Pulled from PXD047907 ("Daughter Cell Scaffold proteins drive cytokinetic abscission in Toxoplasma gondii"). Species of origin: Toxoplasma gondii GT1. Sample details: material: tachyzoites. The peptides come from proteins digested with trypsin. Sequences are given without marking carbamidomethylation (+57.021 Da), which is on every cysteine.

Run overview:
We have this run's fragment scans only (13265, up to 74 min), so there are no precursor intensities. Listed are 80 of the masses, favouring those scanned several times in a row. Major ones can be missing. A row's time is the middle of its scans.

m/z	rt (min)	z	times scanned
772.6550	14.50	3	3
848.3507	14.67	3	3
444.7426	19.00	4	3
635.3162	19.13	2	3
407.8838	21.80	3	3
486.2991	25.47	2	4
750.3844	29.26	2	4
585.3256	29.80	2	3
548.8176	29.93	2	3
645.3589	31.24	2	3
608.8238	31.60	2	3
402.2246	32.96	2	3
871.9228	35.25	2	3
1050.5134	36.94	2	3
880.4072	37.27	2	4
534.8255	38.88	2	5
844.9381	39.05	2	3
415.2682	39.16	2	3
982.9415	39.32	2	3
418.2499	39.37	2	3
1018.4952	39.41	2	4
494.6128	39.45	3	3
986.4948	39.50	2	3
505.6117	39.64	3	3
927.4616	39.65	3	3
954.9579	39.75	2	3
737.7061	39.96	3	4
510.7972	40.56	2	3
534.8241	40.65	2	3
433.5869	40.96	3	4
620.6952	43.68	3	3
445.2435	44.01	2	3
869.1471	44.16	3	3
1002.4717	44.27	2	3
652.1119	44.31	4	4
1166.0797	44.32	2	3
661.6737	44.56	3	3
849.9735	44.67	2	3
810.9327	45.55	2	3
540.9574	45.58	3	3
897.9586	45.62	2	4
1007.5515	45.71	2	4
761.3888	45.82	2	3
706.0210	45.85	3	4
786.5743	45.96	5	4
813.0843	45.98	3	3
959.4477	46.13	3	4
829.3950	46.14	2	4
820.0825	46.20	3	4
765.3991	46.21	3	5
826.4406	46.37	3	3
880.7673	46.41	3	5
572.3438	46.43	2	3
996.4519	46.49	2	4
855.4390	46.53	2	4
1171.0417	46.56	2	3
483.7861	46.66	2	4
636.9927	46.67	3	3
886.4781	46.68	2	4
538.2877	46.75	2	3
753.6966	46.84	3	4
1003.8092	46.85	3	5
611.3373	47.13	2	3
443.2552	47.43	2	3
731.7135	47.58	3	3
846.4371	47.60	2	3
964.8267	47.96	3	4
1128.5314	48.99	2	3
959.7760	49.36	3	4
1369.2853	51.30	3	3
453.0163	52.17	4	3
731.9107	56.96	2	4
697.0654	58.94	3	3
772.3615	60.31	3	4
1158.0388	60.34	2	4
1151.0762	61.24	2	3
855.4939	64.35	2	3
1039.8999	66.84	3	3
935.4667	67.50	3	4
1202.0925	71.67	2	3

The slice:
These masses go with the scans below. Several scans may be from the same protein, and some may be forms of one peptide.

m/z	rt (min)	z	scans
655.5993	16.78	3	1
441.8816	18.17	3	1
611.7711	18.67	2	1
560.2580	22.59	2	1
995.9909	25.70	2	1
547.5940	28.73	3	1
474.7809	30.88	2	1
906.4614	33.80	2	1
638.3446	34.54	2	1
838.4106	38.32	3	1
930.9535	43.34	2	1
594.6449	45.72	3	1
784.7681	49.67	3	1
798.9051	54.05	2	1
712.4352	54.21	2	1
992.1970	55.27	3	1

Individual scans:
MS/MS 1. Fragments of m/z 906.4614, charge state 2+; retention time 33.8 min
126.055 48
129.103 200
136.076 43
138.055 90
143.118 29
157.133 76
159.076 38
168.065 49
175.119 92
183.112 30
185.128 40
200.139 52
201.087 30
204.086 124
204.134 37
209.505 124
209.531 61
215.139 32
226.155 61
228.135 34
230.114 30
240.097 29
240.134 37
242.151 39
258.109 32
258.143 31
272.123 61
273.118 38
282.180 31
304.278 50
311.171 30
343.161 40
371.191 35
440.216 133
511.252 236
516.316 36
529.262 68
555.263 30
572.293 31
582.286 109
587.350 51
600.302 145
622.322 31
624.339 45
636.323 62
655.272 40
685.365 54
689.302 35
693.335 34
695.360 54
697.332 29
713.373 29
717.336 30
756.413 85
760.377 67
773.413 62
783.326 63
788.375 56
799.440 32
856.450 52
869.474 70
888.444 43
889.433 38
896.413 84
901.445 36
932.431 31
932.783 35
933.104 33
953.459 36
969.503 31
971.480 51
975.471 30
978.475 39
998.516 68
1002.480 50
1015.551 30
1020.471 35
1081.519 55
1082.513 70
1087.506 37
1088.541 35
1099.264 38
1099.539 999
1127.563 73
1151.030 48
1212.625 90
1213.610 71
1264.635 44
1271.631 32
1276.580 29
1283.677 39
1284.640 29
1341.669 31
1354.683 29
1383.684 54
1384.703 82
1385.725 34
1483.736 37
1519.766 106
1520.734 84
Possible sequences:
#1 ASVAEAAIPGGDGEAAQLGK (prob. 99%)
Protein: ACR, COG2135 domain-containing protein (TGGT1_251490, S7V032)
Annotation:
y12 1099.539
b6-18 511.252
y1-18 129.103
b7 600.302
b5-18 440.216
b7-18 582.286
y13 1212.625
y12-17 1082.513
b6 529.262
y8 773.413
int. AEA 272.123
y12-18 1081.519
b8-18 695.360
y6 587.350
y11 1002.480
y9 888.444
int. AEAA 343.161
y14 1283.677
b2 159.076
b3-18 240.134
y16 1483.736
y2 204.134
y5 516.316
int. VAEA 371.191
int. GEA 258.109
b3 258.143
int. AIP 282.180
b4-18 311.171
int. GEA-18 240.097
y15 1354.683
b8 713.373

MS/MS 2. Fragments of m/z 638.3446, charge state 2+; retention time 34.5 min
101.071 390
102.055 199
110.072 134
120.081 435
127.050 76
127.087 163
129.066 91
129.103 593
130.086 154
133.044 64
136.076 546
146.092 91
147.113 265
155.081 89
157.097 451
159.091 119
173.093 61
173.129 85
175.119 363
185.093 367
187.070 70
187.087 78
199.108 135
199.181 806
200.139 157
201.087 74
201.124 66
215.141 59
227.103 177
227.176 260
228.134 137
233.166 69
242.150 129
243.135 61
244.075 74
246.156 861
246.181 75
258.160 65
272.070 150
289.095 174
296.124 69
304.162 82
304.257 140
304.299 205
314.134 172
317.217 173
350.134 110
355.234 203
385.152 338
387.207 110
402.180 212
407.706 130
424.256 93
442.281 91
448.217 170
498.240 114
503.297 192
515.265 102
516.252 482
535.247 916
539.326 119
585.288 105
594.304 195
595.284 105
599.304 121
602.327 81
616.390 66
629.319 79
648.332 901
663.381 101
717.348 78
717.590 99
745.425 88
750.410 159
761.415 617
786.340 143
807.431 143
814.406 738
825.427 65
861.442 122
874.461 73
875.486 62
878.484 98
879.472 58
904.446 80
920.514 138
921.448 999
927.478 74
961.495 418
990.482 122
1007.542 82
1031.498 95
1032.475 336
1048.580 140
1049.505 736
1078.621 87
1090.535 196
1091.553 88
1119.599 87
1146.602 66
Possible sequences:
#1 LIQCLLSSDAR (prob. 99%)
Protein: HEAT repeat-containing protein (TGGT1_229180, S7V226)
Annotation:
y8 921.448
y5 535.247
y6 648.332
y2 246.156
a2 199.181
y9 1049.505
y7 761.415
y9-18^2 516.252
imm. Q 101.071
y1 175.119
y9-17 1032.475
b2 227.176
int. IQC 402.180
b3 355.234
y4 448.217
b4-17 498.240
int. CLL 387.207
b4 515.265
y9-18 1031.498
imm. C(cam) 133.044

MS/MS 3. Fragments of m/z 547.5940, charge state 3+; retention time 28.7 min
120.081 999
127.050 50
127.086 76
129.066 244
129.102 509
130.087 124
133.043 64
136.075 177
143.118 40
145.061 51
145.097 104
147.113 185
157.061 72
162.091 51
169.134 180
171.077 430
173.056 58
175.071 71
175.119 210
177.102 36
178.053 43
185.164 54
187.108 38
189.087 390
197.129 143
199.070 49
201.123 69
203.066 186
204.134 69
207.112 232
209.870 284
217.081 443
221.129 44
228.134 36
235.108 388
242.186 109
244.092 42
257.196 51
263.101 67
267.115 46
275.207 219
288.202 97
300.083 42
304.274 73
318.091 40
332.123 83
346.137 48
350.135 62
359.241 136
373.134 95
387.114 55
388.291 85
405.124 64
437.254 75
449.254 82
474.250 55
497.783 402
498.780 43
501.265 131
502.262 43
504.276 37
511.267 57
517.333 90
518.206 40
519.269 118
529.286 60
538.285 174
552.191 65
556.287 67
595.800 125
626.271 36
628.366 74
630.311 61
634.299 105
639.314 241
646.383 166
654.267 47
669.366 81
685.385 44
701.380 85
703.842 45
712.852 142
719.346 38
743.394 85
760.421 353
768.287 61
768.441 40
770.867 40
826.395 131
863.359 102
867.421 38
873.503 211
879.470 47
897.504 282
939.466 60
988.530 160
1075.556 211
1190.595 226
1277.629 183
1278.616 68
Possible sequences:
#1 TDFSDSDLNEEIKK (prob. 99%)
Protein: HEAT repeat-containing protein (TGGT1_229180, S7V226)
Annotation:
imm. F 120.081
y1-18 129.102
b2 217.081
a2 189.087
int. FS 235.108
y6 760.421
y11^2 639.314
int. FS-28 207.112
y10 1190.595
y2 275.207
y7 873.503
y9 1075.556
int. SD 203.066
y1 147.113
y11 1277.629
y9^2 538.285
y5 646.383
y8 988.530
y12^2 712.852
y10^2 595.800
y1-17 130.087
int. IK 242.186
int. NEE 373.134
y4 517.333
y3 388.291
y6-17 743.394
int. DFS-18 332.123
y7^2 437.254
y5-18 628.366
int. SD-28 175.071
int. DF 263.101
int. SDSD 405.124
int. DFS 350.135
y11-18^2 630.311
y9-18^2 529.286
y2-18 257.196
b2-18 199.070
b3-18 346.137
y12-18^2 703.842
int. NE 244.092
int. DSD-18 300.083
int. DSD 318.091
int. LN 228.134

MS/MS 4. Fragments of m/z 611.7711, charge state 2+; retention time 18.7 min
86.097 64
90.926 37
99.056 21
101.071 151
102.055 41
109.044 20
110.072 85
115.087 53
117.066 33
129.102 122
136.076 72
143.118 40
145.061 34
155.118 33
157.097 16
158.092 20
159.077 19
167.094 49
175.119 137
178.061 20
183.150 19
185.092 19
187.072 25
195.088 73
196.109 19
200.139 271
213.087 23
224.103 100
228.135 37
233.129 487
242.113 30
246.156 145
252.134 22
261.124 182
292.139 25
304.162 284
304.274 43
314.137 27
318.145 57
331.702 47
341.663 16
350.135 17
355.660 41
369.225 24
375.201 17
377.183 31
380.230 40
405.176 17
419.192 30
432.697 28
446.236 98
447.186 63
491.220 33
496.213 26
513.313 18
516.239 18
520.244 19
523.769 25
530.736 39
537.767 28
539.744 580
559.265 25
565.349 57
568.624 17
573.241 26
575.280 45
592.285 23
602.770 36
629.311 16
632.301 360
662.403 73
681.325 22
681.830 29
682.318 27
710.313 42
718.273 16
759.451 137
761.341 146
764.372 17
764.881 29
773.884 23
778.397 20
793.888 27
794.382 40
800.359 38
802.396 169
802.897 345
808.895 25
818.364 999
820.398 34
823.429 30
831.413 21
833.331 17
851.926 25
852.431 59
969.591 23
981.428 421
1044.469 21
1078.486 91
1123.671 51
Possible sequences:
#1 GSPYGEGEAEAR (prob. 99%)
Protein: Putative microtubule-associated protein RP/EB family (TGGT1_227650, A0A125YQN6)
Annotation:
y8 818.364
y10^2 539.744
int. PY-28 233.129
y9 981.428
y6 632.301
int. PY 261.124
y7 761.341
y2 246.156
y1 175.119
b3-18 224.103
y4 446.236
y10 1078.486
imm. Y 136.076
int. PYGE 447.186
int. PYG 318.145
y5 575.280
imm. E 102.055
y10-18^2 530.736
y8-18 800.359
prec-18^2 602.770
b2 145.061
y9^2 491.220
a2 117.066
a4 377.183
b3 242.113
int. GE 187.072
y1-17 158.092
int. SP 185.092
int. GE-28 159.077
b4 405.176
int. YGE 350.135
y3 375.201
int. SP-28 157.097

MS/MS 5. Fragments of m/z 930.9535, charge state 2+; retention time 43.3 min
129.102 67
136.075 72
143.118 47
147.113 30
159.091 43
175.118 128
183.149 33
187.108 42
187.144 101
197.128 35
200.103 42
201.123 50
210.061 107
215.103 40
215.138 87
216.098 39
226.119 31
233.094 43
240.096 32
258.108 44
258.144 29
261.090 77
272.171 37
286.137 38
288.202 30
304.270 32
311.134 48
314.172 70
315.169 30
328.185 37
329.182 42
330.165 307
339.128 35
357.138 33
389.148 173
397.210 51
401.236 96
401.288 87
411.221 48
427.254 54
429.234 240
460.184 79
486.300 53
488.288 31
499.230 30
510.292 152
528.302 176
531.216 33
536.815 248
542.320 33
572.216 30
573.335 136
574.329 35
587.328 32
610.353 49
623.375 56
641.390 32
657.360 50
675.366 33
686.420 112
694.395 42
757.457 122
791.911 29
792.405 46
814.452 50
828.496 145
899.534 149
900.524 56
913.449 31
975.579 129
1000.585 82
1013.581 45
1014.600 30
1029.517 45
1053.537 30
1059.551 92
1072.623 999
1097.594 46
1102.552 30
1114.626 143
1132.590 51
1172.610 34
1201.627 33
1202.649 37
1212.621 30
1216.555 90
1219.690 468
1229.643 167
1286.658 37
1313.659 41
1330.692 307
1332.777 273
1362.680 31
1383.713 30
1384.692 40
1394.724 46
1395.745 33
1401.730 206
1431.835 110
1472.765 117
Possible sequences:
#1 MEQAATDNTAAALGDLLR (prob. 90%)
Protein: HEAT repeat-containing protein (TGGT1_229180, S7V226)
Annotation:
y13 1330.692
y14 1401.730
b3 389.148
y12 1229.643
y9 899.534
y8 828.496
y11 1114.626
y5 573.335
y1 175.118
y7 757.457
y15 1472.765
y6 686.420
y3 401.288
y10 1000.585
b4 460.184
b2 261.090
y16-17^2 792.405
y11-17 1097.594
a2 233.094
y13-17 1313.659
y14-17 1384.692
int. LGD 286.137
b5 531.216
y12-17 1212.621
y14-18 1383.713
y2 288.202
y16-18^2 791.911
Apparently also in the isolation window: TIDVVIFPPALHAPLTR, 2+, precursor 930.54. Ions: b2 215.138, b3 330.165, b4 429.234, y4 486.300, b5 528.302, b6 641.390, y6 694.395, y10 1072.623, y11 1219.690, y12 1332.777

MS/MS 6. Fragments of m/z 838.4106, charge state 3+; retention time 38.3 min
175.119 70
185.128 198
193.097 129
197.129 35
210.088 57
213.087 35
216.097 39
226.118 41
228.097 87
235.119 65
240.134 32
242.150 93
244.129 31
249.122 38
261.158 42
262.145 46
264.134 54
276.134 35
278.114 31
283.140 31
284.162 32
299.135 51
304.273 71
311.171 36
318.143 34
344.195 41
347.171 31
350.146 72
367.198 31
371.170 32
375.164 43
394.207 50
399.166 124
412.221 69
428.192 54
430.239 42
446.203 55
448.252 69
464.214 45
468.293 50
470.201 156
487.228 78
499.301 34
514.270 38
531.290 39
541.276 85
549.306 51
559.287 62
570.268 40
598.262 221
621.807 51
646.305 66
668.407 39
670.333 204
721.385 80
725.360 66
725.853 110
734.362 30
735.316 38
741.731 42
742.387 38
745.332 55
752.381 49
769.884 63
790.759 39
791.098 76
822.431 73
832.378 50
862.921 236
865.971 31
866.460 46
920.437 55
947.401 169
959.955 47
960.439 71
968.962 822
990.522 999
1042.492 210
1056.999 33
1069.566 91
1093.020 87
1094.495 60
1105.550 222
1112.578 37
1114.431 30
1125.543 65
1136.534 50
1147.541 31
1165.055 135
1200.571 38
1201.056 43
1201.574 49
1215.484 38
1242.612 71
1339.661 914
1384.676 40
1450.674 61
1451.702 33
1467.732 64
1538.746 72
Possible sequences:
#1 LAGSTFPDWAQPHDPATSSVSVSR (prob. 99%)
Protein: Putative microtubule-associated protein RP/EB family (TGGT1_227650, A0A125YQN6)
Annotation:
y10 990.522
y13 1339.661
y18^2 968.962
y16^2 862.921
y11 1105.550
int. PDWAQ 598.262
y19^2 1042.492
y13^2 670.333
b2 185.128
int. PDWA 470.201
y22^2 1165.055
int. PDW 399.166
y14-17^2 725.853
b3 242.150
y20^2 1093.020
y7 721.385
y8 822.431
int. PHD 350.146
y15 1538.746
y18-17^2 960.439
y12 1242.612
y1 175.119
b5-18 412.221
y4 448.252
y14-18^2 725.360
int. PH 235.119
y14 1467.732
y15^2 769.884
b6-18 559.287
y17^2 920.437
y12^2 621.807
y21^2 1136.534
y18-18^2 959.955
y4-18 430.239
y3-17 344.195
int. QP 226.118
int. AGS 216.097
int. TF 249.122
y23^2 1200.571
b4-18 311.171
int. PD 213.087
y14^2 734.362

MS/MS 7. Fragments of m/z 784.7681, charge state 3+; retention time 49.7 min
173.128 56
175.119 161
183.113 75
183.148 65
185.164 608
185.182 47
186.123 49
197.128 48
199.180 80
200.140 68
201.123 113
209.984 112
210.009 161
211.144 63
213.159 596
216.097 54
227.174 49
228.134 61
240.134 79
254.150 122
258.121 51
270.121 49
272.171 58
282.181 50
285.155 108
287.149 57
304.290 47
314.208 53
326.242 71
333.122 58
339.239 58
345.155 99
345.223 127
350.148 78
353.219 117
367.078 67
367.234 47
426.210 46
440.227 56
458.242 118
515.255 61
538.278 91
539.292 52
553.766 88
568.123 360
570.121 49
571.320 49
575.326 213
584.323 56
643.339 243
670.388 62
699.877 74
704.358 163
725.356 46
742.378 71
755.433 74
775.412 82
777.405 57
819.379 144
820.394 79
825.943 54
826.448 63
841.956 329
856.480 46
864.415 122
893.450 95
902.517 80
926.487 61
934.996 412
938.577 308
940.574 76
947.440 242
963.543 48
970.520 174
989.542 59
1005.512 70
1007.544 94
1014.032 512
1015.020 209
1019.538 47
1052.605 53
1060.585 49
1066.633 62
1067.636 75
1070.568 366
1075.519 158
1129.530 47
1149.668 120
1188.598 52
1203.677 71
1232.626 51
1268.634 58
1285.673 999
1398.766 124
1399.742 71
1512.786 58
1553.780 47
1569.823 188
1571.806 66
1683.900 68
Possible sequences:
#1 VLLSAWLGNLPLKQDETEGLR (prob. 99%)
Protein: HEAT repeat-containing protein (TGGT1_229180, S7V226)
Annotation:
y11 1285.673
a2 185.164
b2 213.159
y18^2 1014.032
y16^2 934.996
y19^2 1070.568
y15^2 841.956
y11^2 643.339
y8 947.440
y14 1569.823
y17^2 970.520
y6 704.358
y1 175.119
y9 1075.519
y7 819.379
y3 345.223
y12 1398.766
int. LSAW 458.242
int. LS 201.123
int. LGN 285.155
int. SAW 345.155
y9^2 538.278
int. LL-28 199.180
int. LS-18 183.113
b10 1067.636
y12^2 699.877
b3 326.242
y18-17^2 1005.512
int. NL-28 200.140
int. LP-28 183.148
int. LP 211.144
b6 670.388
int. NL 228.134
y16-17^2 926.487
int. PLK 339.239
y13 1512.786
y11-17 1268.634
int. LS-28 173.128
int. LLS 314.208
int. LL 227.174

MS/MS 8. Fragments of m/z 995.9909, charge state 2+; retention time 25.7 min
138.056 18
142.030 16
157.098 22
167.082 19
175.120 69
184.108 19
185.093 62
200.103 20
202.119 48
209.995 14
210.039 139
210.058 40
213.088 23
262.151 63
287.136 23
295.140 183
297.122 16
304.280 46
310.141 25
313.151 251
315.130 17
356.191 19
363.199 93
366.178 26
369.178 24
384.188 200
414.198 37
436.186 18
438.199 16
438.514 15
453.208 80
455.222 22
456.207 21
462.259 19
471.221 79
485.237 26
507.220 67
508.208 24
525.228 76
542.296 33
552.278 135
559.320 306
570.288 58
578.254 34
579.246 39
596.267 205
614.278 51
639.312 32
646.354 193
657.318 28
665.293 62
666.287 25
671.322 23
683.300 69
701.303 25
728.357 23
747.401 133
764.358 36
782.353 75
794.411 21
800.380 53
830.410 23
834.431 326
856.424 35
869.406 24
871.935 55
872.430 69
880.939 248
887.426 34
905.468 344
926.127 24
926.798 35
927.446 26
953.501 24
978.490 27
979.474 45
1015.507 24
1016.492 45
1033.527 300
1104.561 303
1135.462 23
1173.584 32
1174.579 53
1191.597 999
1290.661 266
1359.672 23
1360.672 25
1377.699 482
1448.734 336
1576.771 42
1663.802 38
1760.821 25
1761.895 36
Possible sequences:
#1 ETPSQASVSAQASTSPVTSR (prob. 99%)
Protein: Putative microtubule-associated protein RP/EB family (TGGT1_227650, A0A125YQN6)
Annotation:
y12 1191.597
y14 1377.699
y9 905.468
y15 1448.734
y8 834.431
y5 559.320
y11 1104.561
y10 1033.527
y13 1290.661
int. PSQ 313.151
y18^2 880.939
b6-18 596.267
int. PSQA 384.188
y6 646.354
int. PSQ-18 295.140
y7 747.401
y3 363.199
int. PSQAS 471.221
b5-18 525.228
y1 175.120
y18-17^2 872.430
b7-18 683.300
y2 262.151
int. PS 185.093
int. PSQASV 570.288
y18-18^2 871.935
b8 800.380
y12-17 1174.579
b6 614.278
y10-17 1016.492
y16 1576.771
y17 1663.802
int. TPSQ 414.198
y5-17 542.296
y12-18 1173.584
y14-17 1360.672
b7 701.303
b3-18 310.141
y10-18 1015.507
b9-18 869.406
b2-18 213.088
y14-18 1359.672
int. SQA 287.136
int. PS-28 157.098
int. QA 200.103
int. PS-18 167.082
y4 462.259

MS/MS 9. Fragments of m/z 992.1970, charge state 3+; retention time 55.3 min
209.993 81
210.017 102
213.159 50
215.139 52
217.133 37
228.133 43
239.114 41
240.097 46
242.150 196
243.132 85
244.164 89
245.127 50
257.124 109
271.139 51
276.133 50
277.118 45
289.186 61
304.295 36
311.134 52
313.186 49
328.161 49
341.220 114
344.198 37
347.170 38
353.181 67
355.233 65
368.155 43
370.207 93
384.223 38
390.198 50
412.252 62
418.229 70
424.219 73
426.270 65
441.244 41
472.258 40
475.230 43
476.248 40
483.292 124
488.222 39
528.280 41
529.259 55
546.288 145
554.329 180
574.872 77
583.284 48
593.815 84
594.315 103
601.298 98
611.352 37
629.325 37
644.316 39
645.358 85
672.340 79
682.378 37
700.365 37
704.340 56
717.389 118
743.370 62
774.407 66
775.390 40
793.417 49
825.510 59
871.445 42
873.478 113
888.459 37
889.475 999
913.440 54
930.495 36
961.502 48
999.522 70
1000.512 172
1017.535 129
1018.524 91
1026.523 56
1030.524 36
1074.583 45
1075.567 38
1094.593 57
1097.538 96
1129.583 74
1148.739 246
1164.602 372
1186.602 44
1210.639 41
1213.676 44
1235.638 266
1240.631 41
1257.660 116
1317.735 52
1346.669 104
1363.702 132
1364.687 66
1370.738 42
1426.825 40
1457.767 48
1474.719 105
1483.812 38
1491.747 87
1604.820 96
Possible sequences:
#1 VLQAAAYGVQQGALLQQAFQPFVQEAAK (prob. 99%)
Protein: HEAT repeat-containing protein (TGGT1_229180, S7V226)
Annotation:
y8 889.475
y10 1164.602
y11 1235.638
int. LQ 242.150
b6 554.329
y9-17 1000.512
y5 546.288
y12 1363.702
y9 1017.535
b5 483.292
b7 717.389
b13 1257.660
b3 341.220
b9 873.478
int. QQ 257.124
y13-17 1474.719
y12-17 1346.669
int. PFVQE 601.298
y14 1604.820
int. LQQ 370.207
y13 1491.747
y6 645.358
b11 1129.583
y9-18 999.522
y4 418.229
b8 774.407
int. ALLQ 426.270
int. LLQ 355.233
b4 412.252
y3 289.186
y5-17 529.259
int. QAA 271.139
b2 213.159
int. FQ 276.133
int. PF 245.127
int. LQA 313.186
int. QQA 328.161
b12 1186.602
int. VQ 228.133
int. QQAF 475.230
b14 1370.738
y5-18 528.280
b13-17 1240.631
int. LQQA 441.244
y7-17 775.390
b15 1483.812
int. QAF 347.170
int. LQAA 384.223
int. PF-28 217.133
int. PFV 344.198
b7-17 700.365

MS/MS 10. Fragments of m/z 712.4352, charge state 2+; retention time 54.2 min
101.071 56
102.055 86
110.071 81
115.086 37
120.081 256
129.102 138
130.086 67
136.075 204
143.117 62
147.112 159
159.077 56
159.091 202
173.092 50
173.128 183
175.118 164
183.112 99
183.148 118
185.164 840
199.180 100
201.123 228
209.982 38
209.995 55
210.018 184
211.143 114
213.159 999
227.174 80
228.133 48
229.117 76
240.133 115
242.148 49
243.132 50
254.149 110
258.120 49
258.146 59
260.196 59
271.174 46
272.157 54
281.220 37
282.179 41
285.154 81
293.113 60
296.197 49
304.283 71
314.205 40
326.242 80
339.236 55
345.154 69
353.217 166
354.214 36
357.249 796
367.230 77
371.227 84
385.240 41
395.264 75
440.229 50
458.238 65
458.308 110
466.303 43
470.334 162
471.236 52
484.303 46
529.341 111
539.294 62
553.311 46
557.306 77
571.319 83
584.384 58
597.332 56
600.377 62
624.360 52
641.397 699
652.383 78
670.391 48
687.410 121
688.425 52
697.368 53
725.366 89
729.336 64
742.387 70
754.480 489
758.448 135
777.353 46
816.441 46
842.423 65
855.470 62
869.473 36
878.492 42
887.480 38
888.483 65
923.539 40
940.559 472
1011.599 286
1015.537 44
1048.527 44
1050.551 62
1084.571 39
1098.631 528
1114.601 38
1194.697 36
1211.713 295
Against scan 7, this peptide measures about 928.43 Da lighter. Recurring here: scan 7's b2, b3 and b6. Moved by the same mass: that scan's y11 to 357.249 (y3 here), y12 to 470.334 (y4 here), y14 to 641.397 (y6 here).
Possible sequences:
#1 VLLSAWLGNLPLK (prob. 99%)
Protein: HEAT repeat-containing protein (TGGT1_229180, S7V226)
Annotation:
b2 213.159
a2 185.164
y3 357.249
y6 641.397
y10 1098.631
y7 754.480
y8 940.559
y11 1211.713
y9 1011.599
int. LS 201.123
imm. W 159.091
int. LS-28 173.128
y4 470.334
y1 147.112
y1-18 129.102
int. LP-28 183.148
int. LP 211.143
int. LL-28 199.180
int. LS-18 183.112
int. LGN 285.154
int. LL 227.174
b3 326.242
b6-18 652.383
b4-18 395.264
int. SAW 345.154
y1-17 130.086
int. LSAW 458.238
y2 260.196
int. SA 159.077
y3-18 339.236
int. WLGN 471.236
int. LLS-18 296.197
b6 670.391
int. NL 228.133
b5-18 466.303
int. LLS 314.205
y8-17 923.539

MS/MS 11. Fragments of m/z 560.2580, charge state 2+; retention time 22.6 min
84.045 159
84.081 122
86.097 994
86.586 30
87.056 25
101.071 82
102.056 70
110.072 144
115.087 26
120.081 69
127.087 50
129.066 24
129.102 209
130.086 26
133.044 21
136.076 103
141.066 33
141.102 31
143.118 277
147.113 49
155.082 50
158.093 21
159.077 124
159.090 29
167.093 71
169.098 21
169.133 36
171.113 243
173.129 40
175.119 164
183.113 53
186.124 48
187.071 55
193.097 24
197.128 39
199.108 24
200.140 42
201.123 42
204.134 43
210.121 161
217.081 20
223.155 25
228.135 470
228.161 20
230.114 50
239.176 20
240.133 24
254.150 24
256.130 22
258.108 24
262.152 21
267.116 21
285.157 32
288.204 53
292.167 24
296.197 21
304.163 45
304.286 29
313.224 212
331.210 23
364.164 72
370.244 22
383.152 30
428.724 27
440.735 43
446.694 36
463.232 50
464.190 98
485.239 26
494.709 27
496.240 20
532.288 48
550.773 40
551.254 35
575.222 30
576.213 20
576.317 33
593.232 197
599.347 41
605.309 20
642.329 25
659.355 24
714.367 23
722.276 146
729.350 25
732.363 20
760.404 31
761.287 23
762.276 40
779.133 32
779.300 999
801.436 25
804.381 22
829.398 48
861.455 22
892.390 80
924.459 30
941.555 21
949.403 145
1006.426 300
Possible sequences:
#1 LGGLGEECER (prob. 99%)
Protein: Putative microtubule-associated protein RP/EB family (TGGT1_227650, A0A125YQN6)
Annotation:
y6 779.300
imm. L/I 86.097
b3 228.135
y9 1006.426
a2 143.118
b2 171.113
y4 593.232
y1 175.119
b3-18 210.121
imm. E-18 84.045
y5 722.276
y8 949.403
int. GE-28 159.077
y3 464.190
y7 892.390
imm. E 102.056
int. GE 187.071
y2 304.163
a3 200.140
y6-17 762.276
y7^2 446.694
prec-18^2 551.254
int. GGLG 285.157
y4-18 575.222
y9-18^2 494.709
y6-18 761.287
y1-17 158.093
imm. C(cam) 133.044
y4-17 576.213

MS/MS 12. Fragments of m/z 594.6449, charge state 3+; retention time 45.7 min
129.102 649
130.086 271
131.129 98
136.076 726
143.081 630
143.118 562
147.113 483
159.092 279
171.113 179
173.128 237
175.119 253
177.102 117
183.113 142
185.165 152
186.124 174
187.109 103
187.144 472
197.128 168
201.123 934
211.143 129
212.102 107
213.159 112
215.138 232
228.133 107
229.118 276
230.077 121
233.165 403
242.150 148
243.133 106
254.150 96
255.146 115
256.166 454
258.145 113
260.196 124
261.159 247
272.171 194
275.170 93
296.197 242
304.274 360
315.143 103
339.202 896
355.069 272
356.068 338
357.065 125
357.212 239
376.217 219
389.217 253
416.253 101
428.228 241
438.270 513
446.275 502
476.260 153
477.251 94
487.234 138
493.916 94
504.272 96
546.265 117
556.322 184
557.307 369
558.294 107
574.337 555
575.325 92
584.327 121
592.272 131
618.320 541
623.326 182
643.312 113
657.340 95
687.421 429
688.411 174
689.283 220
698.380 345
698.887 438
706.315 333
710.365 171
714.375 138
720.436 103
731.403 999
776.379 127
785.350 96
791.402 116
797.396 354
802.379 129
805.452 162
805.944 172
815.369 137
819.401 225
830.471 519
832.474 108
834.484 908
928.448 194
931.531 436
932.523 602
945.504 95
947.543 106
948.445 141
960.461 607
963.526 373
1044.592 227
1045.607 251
Possible sequences:
#1 GKYQDNLEFLQWLK (prob. 99%)
Protein: Putative microtubule-associated protein RP/EB family (TGGT1_227650, A0A125YQN6)
Annotation:
y6 834.484
imm. Y 136.076
y1-18 129.102
y4 574.337
y3 446.275
y1 147.113
y5 687.421
y7 963.526
y4-17 557.307
b6 706.315
imm. W 159.092
y1-17 130.086
int. FLQ 389.217
int. LQW 428.228
b7 819.401
b6-17 689.283
y4-18 556.322
b2 186.124
b8 948.445
b5 592.272
b7-17 802.379
y2 260.196
a7 791.402
y7-18 945.504
b4 477.251

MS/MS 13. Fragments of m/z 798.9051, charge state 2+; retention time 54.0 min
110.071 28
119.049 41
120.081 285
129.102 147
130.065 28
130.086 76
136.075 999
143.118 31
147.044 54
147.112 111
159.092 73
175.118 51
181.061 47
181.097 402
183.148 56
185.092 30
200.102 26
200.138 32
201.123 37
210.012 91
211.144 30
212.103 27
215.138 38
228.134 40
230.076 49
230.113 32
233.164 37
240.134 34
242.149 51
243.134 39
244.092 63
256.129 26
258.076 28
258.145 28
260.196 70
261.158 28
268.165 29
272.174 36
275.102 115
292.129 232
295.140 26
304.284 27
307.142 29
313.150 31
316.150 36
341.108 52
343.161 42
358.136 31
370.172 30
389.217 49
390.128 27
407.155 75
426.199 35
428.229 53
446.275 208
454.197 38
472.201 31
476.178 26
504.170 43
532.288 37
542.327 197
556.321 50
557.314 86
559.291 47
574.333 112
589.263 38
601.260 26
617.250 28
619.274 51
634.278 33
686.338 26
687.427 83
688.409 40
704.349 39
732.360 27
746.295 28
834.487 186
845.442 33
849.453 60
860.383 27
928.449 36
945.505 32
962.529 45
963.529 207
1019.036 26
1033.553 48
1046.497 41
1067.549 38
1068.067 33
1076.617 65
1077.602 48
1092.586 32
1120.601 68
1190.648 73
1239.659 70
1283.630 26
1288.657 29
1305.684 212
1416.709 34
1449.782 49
Relative to scan 12, the neutral mass is about 185.12 Da lighter. Shared peaks include scan 12's y1, y2, y3, y4, y6 and y7. Moved by the same mass: that scan's b4 to 292.129 (b2 here), b5 to 407.155 (b3 here), b7 to 634.278 (b5 here).
Possible sequences:
#1 YQDNLEFLQWLK (prob. 99%)
Protein: Putative microtubule-associated protein RP/EB family (TGGT1_227650, A0A125YQN6)
Annotation:
imm. Y 136.075
imm. F 120.081
b2 292.129
y10 1305.684
y3 446.275
y7 963.529
y6 834.487
y1-18 129.102
b2-17 275.102
y4 574.333
y1 147.112
y4-17 557.314
y1-17 130.086
b3 407.155
imm. W 159.092
y9 1190.648
y2 260.196
y8 1076.617
int. QD 244.092
int. LQW 428.229
int. LQ 242.149
y4-18 556.321
int. DN 230.076
int. FLQ 389.217
b4-17 504.170
int. DNL 343.161
int. NL 228.134
int. LE 243.134
int. LE-28 215.138
int. FL-28 233.164
y11-17 1416.709
b5 634.278
int. NL-28 200.138
int. DNLE 472.201
int. QDN 358.136
y10-17 1288.657
int. FL 261.158
b5-17 617.250
b6-17 746.295
b3-17 390.128

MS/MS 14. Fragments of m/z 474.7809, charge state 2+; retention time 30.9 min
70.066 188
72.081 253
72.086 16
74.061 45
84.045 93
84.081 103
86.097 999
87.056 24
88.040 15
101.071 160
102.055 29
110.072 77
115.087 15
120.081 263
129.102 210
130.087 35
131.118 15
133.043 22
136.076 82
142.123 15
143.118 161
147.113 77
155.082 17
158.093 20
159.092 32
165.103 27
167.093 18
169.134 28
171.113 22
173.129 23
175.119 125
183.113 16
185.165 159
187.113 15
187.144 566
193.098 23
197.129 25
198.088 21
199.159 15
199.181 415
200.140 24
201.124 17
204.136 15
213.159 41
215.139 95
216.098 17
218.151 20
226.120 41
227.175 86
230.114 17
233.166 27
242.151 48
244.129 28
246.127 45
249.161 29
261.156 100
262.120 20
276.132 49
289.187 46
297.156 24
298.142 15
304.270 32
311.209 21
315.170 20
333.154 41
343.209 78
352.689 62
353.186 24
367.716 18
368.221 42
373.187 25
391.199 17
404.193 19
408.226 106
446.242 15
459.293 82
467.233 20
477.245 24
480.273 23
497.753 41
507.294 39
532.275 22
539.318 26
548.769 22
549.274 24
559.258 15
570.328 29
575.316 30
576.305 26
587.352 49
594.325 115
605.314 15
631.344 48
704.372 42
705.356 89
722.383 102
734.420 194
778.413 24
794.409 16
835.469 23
Possible sequences:
#1 LLQSVFNK (prob. 98%)
Protein: Putative microtubule-associated protein RP/EB family (TGGT1_227650, A0A125YQN6)
Annotation:
imm. L/I 86.097
a2 199.181
imm. F 120.081
imm. V 72.081
y1-18 129.102
imm. Q 101.071
y5 594.325
y3 408.226
imm. K-17 84.081
y6 722.383
y2 261.156
imm. Q-17 84.045
y6-17 705.356
b2 227.175
y1 147.113
y6-18^2 352.689
int. LQ 242.151
y6-18 704.372
y4 507.294
y1-17 130.087
y2-17 244.129
y6-17^2 353.186
imm. N 87.056
y7 835.469
int. QS-18 198.088
int. FN 262.120
y3-17 391.199
int. QS 216.098

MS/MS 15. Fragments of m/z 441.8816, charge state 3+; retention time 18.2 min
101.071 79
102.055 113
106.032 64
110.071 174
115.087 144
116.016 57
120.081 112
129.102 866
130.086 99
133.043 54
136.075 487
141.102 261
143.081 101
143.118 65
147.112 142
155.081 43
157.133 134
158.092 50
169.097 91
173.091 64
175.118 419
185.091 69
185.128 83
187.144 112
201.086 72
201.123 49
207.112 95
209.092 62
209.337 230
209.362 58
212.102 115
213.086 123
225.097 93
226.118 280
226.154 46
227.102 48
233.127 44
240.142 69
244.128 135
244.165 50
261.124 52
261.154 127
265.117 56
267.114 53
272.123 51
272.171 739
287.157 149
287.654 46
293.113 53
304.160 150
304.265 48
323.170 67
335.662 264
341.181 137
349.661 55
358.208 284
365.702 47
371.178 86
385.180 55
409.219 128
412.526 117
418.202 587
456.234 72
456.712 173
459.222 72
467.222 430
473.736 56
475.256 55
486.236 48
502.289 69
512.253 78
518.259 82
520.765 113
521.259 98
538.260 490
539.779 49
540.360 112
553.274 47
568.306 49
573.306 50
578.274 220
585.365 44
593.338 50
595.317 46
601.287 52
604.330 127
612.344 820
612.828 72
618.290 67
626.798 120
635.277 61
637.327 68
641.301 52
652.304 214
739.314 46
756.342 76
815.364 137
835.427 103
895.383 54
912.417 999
Possible sequences:
#1 APDKPYNAYER (prob. 99%)
Protein: Putative microtubule-associated protein RP/EB family (TGGT1_227650, A0A125YQN6)
Annotation:
y7 912.417
y10^3 418.202
y4 538.260
imm. Y 136.075
y3 467.222
y1 175.118
a2 141.102
y9^2 578.274
y5 652.304
y7^2 456.712
y2 304.160
int. PDK 341.181
y6 815.364
y10^2 626.798
imm. E 102.055
y8^2 520.765
b2 169.097
y10-17^2 618.290
y5-17 635.277
b7-17^2 385.180
y7-17 895.383
y4-17^2 261.124
y1-17 158.092

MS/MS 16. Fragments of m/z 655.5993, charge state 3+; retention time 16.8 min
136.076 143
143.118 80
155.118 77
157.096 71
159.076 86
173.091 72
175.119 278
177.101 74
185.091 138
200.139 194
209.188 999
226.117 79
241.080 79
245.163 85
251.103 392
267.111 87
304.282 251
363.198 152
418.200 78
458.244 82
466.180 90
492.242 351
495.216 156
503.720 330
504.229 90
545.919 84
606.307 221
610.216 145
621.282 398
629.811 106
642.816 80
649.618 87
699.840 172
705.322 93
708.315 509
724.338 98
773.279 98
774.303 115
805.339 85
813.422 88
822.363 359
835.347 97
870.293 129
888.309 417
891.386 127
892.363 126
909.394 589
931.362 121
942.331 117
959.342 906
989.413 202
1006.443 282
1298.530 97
Possible sequences:
#1 DYNDHQDAPSNSEETSR (prob. 99%)
Protein: Uncharacterized protein (TGGT1_215380, S7UQR0)
Annotation:
b8 959.342
y8 909.394
y6 708.315
b7 888.309
y5 621.282
a2 251.103
y7 822.363
y4 492.242
y9^2 503.720
y9 1006.443
y1 175.119
y9-17 989.413
y9-17^2 495.216
y3 363.198
imm. Y 136.076
int. PS 185.091
b7-18 870.293
y8-18 891.386
y8-17 892.363
b8-17 942.331
b6 773.279
y15-17^2 835.347
y7-17 805.339
int. PS-28 157.096

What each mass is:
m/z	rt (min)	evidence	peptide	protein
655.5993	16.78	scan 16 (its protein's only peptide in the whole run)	DYNDHQDAPSNSEETSR	Uncharacterized protein (S7UQR0) (rests on one peptide)
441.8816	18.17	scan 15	APDKPYNAYER	Putative microtubule-associated protein RP/EB family (A0A125YQN6)
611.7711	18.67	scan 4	GSPYGEGEAEAR	Putative microtubule-associated protein RP/EB family (A0A125YQN6)
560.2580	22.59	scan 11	LGGLGEECER	Putative microtubule-associated protein RP/EB family (A0A125YQN6)
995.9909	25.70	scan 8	ETPSQASVSAQASTSPVTSR	Putative microtubule-associated protein RP/EB family (A0A125YQN6)
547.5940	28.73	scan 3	TDFSDSDLNEEIKK	HEAT repeat-containing protein (S7V226)
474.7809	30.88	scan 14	LLQSVFNK	Putative microtubule-associated protein RP/EB family (A0A125YQN6)
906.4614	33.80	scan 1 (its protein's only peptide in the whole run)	ASVAEAAIPGGDGEAAQLGK	ACR, COG2135 domain-containing protein (S7V032) (rests on one peptide)
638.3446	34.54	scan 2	LIQCLLSSDAR	HEAT repeat-containing protein (S7V226)
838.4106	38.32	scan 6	LAGSTFPDWAQPHDPATSSVSVSR	Putative microtubule-associated protein RP/EB family (A0A125YQN6)
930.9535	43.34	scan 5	MEQAATDNTAAALGDLLR	HEAT repeat-containing protein (S7V226)
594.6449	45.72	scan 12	GKYQDNLEFLQWLK	Putative microtubule-associated protein RP/EB family (A0A125YQN6)
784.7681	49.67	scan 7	VLLSAWLGNLPLKQDETEGLR	HEAT repeat-containing protein (S7V226)
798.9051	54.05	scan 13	YQDNLEFLQWLK	Putative microtubule-associated protein RP/EB family (A0A125YQN6)
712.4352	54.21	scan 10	VLLSAWLGNLPLK	HEAT repeat-containing protein (S7V226)
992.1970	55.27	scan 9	VLQAAAYGVQQGALLQQAFQPFVQEAAK	HEAT repeat-containing protein (S7V226)

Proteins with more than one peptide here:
- Scans 2, 3, 5, 7, 9 and 10: 6 peptides of HEAT repeat-containing protein (TGGT1_229180, S7V226). These scans cover residues 1050-1088, 1104-1121, 1134-1154 and 1191-1204 of its 1238 residues.
- Scans 4, 6, 8, 11, 12, 13, 14 and 15: 8 peptides of Putative microtubule-associated protein RP/EB family (TGGT1_227650, A0A125YQN6). These scans cover residues 92-99, 114-127, 139-149, 152-195, 226-237 and 379-388 of its 413 residues.